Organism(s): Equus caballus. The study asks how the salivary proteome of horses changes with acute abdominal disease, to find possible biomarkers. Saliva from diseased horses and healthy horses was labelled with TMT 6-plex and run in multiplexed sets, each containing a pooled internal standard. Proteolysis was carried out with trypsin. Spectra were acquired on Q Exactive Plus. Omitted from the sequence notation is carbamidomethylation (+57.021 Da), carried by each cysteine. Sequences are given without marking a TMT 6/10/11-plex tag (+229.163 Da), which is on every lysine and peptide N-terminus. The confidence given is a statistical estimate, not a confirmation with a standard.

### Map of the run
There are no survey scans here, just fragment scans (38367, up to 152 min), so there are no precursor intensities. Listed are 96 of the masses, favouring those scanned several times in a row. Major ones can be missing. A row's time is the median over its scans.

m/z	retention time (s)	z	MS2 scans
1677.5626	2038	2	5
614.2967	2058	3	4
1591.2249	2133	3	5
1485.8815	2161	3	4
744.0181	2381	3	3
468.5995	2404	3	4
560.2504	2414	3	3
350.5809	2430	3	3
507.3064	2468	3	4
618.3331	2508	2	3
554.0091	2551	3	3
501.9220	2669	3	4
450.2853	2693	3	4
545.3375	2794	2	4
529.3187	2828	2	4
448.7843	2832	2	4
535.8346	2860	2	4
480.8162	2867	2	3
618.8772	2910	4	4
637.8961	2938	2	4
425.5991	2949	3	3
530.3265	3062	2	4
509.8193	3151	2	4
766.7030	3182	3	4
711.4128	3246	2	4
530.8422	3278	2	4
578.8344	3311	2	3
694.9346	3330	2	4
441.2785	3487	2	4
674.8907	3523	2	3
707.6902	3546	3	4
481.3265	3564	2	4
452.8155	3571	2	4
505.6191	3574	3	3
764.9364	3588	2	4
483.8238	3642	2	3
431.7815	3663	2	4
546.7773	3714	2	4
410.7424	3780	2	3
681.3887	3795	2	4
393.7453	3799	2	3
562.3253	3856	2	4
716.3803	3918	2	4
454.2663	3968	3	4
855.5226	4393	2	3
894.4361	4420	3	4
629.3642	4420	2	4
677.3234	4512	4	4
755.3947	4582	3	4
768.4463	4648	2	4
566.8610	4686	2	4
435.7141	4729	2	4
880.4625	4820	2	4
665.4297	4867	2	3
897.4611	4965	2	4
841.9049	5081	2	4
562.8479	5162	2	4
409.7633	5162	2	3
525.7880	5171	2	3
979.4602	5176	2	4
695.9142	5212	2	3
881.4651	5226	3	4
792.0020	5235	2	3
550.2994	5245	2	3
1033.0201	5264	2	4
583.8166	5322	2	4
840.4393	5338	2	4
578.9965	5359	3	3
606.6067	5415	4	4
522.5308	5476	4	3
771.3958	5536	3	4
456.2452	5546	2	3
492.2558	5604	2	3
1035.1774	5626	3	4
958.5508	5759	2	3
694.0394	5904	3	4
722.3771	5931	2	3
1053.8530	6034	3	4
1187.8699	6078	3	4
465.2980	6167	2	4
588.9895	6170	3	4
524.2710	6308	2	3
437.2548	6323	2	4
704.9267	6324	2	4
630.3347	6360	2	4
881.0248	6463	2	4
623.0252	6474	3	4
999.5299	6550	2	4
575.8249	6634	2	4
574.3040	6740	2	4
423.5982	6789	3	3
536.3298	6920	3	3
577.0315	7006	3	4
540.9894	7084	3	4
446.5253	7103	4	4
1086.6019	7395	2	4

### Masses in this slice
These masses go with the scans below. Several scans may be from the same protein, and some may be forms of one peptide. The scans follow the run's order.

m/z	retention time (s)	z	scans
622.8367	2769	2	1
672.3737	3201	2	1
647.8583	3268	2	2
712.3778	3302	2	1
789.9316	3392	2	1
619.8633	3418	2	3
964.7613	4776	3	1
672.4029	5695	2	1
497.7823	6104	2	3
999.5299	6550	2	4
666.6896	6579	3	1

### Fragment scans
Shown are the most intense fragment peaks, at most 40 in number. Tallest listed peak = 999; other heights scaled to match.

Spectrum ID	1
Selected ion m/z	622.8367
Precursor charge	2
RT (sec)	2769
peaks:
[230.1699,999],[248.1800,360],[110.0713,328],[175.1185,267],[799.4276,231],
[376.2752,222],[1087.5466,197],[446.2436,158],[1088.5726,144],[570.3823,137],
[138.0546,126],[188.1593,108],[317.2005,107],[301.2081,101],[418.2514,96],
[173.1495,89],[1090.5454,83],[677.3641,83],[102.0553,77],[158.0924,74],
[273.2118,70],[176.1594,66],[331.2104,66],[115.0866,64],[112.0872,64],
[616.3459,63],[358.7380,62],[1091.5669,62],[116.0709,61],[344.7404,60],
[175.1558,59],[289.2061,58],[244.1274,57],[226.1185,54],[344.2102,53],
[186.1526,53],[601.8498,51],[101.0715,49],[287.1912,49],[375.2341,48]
Call: SEPPTETVR (confident, 98%)
From: Alpha-2-macroglobulin (A2M, F6RI47)
Annotated peaks: 230.1699 tag ion | 175.1185 y1 | 799.4276 y7 | 446.2436 b2 | 317.2005 b1 | 418.2514 a2 | 102.0553 E immonium | 158.0924 y1-NH3 | 112.0872 R-NH3 immonium | 289.2061 a1 | 244.1274 y4-NH3²⁺ | 375.2341 y3

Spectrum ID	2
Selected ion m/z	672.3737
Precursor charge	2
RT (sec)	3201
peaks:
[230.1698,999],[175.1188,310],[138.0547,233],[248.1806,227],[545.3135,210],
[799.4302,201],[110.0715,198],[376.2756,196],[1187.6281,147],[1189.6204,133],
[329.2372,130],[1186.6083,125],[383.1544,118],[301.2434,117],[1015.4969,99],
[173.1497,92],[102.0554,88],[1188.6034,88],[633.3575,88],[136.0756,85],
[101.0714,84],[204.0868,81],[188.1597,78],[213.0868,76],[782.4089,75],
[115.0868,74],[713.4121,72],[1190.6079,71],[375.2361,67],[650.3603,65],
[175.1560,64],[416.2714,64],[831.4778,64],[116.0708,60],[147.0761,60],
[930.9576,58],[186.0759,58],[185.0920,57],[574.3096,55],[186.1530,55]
Relative to scan 1, this peptide measures about 99.07 Da heavier. Recurring here: that scan's y1, y3 and y7. Shifted by that mass: that scan's b1 to 416.2714 (b2 here), b2 to 545.3135 (b3 here).
Call: VSEPPTETVR (confident, 99%)
From: Alpha-2-macroglobulin (A2M, F6RI47)
Annotated peaks: 230.1698 tag ion | 175.1188 y1 | 545.3135 b3 | 799.4302 y7 | 329.2372 b1 | 301.2434 a1 | 1015.4969 y9 | 102.0554 E immonium | 782.4089 y7-NH3 | 375.2361 y3 | 416.2714 b2

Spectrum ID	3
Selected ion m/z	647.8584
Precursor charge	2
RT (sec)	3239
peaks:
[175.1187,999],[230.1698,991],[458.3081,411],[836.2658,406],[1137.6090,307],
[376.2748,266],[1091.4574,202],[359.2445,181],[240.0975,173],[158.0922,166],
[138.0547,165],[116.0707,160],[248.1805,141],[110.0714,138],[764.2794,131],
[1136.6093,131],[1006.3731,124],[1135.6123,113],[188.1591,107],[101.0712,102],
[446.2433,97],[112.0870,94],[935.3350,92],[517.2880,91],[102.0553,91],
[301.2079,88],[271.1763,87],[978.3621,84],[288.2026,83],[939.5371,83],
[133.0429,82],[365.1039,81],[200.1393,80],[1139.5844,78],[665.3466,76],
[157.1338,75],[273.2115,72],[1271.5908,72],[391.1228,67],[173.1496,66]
Call: no peptide assigned

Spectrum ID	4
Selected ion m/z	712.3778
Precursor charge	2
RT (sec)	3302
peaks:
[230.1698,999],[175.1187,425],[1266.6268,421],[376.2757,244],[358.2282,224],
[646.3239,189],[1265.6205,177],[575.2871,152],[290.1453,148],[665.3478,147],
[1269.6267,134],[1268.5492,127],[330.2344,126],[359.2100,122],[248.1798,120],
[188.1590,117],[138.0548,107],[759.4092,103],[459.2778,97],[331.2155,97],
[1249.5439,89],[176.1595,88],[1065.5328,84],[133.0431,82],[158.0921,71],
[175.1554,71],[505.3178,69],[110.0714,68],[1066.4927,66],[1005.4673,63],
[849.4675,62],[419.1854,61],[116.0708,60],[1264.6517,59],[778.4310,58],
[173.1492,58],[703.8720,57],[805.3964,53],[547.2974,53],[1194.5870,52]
Call: ESEAICEK (confident, 99%)
From: Alpha-2-macroglobulin (A2M, F6RI47)
Annotated peaks: 230.1698 tag ion | 376.2757 y1 | 646.3239 b4 | 575.2871 b3 | 665.3478 y3 | 359.2100 b1 | 759.4092 b5 | 331.2155 a1 | 133.0431 C(cam) immonium | 505.3178 y2 | 849.4675 y5 | 778.4310 y4 | 547.2974 a3

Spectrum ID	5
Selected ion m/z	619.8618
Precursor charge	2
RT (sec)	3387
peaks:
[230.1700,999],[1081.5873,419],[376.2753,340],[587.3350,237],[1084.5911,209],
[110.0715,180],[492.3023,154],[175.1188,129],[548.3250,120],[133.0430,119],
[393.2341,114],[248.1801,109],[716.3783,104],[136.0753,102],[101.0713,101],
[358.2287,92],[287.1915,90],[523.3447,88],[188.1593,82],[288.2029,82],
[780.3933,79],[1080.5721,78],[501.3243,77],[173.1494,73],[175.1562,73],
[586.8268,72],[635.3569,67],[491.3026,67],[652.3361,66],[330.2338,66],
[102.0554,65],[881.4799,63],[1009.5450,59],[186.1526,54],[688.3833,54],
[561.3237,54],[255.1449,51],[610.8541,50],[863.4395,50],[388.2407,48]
Call: GATQEFK (confident, 98%)
From: Alpha-2-macroglobulin (A2M, F6RI47)
Annotated peaks: 230.1700 tag ion | 376.2753 y1 | 587.3350 b4 | 716.3783 b5 | 101.0713 Q immonium | 358.2287 b2 | 287.1915 b1 | 523.3447 y2 | 635.3569 y3-NH3 | 330.2338 a2 | 102.0554 E immonium | 688.3833 a5 | 610.8541 precursor-H2O²⁺ | 863.4395 b6

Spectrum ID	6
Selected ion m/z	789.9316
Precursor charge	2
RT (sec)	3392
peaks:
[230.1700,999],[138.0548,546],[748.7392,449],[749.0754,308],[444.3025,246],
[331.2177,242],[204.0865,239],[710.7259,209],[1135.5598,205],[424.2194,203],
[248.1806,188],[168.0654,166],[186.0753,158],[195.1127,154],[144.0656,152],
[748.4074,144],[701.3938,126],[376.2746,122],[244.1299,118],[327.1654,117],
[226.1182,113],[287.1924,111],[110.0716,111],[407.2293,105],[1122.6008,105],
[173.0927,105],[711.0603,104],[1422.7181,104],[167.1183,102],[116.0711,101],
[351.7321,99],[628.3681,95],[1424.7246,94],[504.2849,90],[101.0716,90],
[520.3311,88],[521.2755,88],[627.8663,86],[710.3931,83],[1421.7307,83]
Call: TLPQTCEGSK (tentative, 60%)
From: Alpha-2-macroglobulin (A2M, F6RI47), if the peptide is right
Annotated peaks: 230.1700 tag ion | 444.3025 b2 | 331.2177 b1 | 1135.5598 y8 | 376.2746 y1 | 101.0716 Q immonium | 520.3311 y3

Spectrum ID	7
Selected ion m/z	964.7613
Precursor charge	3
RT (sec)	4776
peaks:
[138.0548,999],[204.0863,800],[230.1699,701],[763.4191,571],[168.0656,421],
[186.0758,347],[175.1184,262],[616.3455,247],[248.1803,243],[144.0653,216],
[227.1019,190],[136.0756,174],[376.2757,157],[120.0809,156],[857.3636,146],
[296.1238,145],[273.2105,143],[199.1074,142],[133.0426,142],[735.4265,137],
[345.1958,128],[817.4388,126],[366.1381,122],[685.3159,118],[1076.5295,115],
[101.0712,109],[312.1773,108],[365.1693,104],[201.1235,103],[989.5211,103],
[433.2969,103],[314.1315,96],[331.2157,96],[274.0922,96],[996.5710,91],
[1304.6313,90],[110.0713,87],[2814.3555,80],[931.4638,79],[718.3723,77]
Call: DLTGFPESLN[Deamidated]QNEEDDGDCVNHR via the M+1 peak (leaning, 70%); else DLTGFPESLNQN[Deamidated]EEDDGDCVNHR via the M+1 peak (doubtful, 10%)
From: Alpha-2-macroglobulin (A2M, F6RI47)
Annotated peaks, taking the likeliest candidate: 230.1699 tag ion | 763.4191 b5 | 175.1184 y1 | 616.3455 b4 | 120.0809 F immonium | 857.3636 y7 | 296.1238 internal PES-H2O | 133.0426 C(cam) immonium | 345.1958 b1 | 685.3159 y5 | 1076.5295 b8 | 101.0712 Q immonium | 312.1773 y2 | 989.5211 b7 | 314.1315 internal PES | 1304.6313 b10 | 110.0713 H immonium

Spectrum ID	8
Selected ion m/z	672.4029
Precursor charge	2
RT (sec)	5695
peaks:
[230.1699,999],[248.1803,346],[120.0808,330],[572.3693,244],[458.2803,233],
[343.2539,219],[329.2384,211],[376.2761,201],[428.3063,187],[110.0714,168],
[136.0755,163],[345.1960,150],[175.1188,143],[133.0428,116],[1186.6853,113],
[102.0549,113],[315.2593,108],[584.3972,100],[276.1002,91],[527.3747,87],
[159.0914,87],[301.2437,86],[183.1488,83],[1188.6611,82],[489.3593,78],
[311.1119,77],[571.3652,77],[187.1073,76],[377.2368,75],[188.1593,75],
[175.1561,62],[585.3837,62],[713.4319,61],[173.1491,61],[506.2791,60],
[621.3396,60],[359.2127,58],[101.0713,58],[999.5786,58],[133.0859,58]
Call: DIYSFLK (fairly confident, 95%)
From: Alpha-2-macroglobulin (A2M, F6RI47)
Annotated peaks: 230.1699 tag ion | 120.0808 F immonium | 458.2803 b2 | 376.2761 y1 | 136.0755 Y immonium | 345.1960 b1 | 489.3593 y2 | 621.3396 b3

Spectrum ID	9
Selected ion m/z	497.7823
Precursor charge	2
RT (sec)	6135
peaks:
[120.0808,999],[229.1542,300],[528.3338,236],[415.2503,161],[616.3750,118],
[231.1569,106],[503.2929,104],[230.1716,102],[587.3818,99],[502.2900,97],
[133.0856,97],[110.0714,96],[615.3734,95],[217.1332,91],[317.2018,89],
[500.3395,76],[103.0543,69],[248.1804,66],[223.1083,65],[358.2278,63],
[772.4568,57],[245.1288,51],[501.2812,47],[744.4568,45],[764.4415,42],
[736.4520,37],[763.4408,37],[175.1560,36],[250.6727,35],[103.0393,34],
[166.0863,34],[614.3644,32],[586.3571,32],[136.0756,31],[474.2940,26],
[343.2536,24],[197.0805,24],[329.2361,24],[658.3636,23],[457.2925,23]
Call: QGIPFFG (leaning, 80%)
From: Alpha-2-macroglobulin (A2M, F6RI47), if the peptide is right
Annotated peaks: 120.0808 F immonium | 528.3338 b3 | 415.2503 b2 | 230.1716 tag ion | 217.1332 internal PF-CO | 500.3395 a3 | 223.1083 y2 | 358.2278 b1 | 772.4568 b5 | 245.1288 internal PF | 744.4568 a5

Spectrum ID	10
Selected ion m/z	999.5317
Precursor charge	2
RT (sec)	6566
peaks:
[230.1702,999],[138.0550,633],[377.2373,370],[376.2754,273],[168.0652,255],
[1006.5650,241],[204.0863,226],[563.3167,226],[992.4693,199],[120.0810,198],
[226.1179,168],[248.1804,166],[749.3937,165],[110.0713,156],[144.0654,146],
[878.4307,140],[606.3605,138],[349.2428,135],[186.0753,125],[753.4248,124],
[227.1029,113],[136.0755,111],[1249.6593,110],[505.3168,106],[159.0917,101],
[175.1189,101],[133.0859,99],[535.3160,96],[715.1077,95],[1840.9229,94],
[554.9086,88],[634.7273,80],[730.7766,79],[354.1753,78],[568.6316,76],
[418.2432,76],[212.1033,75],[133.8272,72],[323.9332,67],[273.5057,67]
Call: FWWENPGVFTEK (confident, 99%)
From: Lactoperoxidase (LPO, F7C3Z3)
Annotated peaks: 230.1702 tag ion | 377.2373 b1 | 376.2754 y1 | 1006.5650 y7 | 563.3167 b2 | 992.4693 b5 | 120.0810 F immonium | 749.3937 b3 | 878.4307 b4 | 606.3605 y3 | 349.2428 a1 | 753.4248 y4 | 1249.6593 y9 | 505.3168 y2 | 159.0917 W immonium | 535.3160 a2

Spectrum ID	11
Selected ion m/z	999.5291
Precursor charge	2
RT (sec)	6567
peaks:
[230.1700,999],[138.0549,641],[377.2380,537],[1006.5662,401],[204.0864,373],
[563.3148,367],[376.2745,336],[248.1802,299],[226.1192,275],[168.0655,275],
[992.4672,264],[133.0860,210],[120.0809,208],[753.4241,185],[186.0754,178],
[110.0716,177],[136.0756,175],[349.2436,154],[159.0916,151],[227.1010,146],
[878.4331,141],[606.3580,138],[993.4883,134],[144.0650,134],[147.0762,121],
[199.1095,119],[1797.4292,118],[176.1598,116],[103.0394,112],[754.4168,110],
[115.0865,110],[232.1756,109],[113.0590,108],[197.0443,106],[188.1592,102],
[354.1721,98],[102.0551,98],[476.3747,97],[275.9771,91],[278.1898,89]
Same precursor as scan 10 and at about the same time. The peaks in common include that scan's b1, b2, b4, b5, y1, y3, y4 and y7.
Call: FWWENPGVFTEK (confident, 99%)
From: Lactoperoxidase (LPO, F7C3Z3)
Annotated peaks: 230.1700 tag ion | 377.2380 b1 | 1006.5662 y7 | 563.3148 b2 | 376.2745 y1 | 992.4672 b5 | 120.0809 F immonium | 753.4241 y4 | 349.2436 a1 | 159.0916 W immonium | 878.4331 b4 | 606.3580 y3 | 102.0551 E immonium

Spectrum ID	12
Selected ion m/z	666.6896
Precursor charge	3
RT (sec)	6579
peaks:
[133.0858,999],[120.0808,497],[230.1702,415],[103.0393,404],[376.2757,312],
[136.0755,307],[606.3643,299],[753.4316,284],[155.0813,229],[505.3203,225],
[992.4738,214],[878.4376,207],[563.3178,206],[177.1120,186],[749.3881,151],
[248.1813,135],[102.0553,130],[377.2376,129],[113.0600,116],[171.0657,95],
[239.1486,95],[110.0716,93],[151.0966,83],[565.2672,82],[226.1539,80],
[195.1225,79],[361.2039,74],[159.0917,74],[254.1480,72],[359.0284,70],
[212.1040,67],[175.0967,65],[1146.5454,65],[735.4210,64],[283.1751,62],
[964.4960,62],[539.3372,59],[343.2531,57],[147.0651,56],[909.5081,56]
Same neutral mass as scan 10, in a different charge state and at about the same time. Recurring here: scan 10's b2, b3, b4, b5, y1, y2, y3 and y4.
Call: FWWENPGVFTEK (confident, 99%)
From: Lactoperoxidase (LPO, F7C3Z3)
Annotated peaks: 120.0808 F immonium | 230.1702 tag ion | 376.2757 y1 | 606.3643 y3 | 753.4316 y4 | 155.0813 internal PG | 505.3203 y2 | 992.4738 b5 | 878.4376 b4 | 563.3178 b2 | 749.3881 b3 | 102.0553 E immonium | 377.2376 b1 | 159.0917 W immonium | 254.1480 internal PGV | 212.1040 internal NP | 1146.5454 b7 | 735.4210 y4-H2O | 909.5081 y6

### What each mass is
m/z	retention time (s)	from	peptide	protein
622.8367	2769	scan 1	SEPPTETVR	A2M
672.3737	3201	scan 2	VSEPPTETVR	A2M
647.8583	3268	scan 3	no label	-
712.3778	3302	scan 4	ESEAICEK	A2M
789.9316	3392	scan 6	TLPQTCEGSK (uncertain)	A2M, if the peptide is right
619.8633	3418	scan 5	GATQEFK	A2M
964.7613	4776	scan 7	DLTGFPESLN[Deamidated]QNEEDDGDCVNHR via the M+1 peak (uncertain)	A2M
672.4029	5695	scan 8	DIYSFLK	A2M
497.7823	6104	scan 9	QGIPFFG (uncertain)	A2M, if the peptide is right
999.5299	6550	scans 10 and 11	FWWENPGVFTEK	LPO
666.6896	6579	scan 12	FWWENPGVFTEK	LPO

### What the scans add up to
- Scans 1, 2, 4, 5, 7 and 8: 6 peptides of Alpha-2-macroglobulin (A2M, F6RI47). These scans cover residues 109-115, 282-289, 626-648, 667-673 and 726-735 of its 1476 residues. Scans 6 and 9 may belong here too.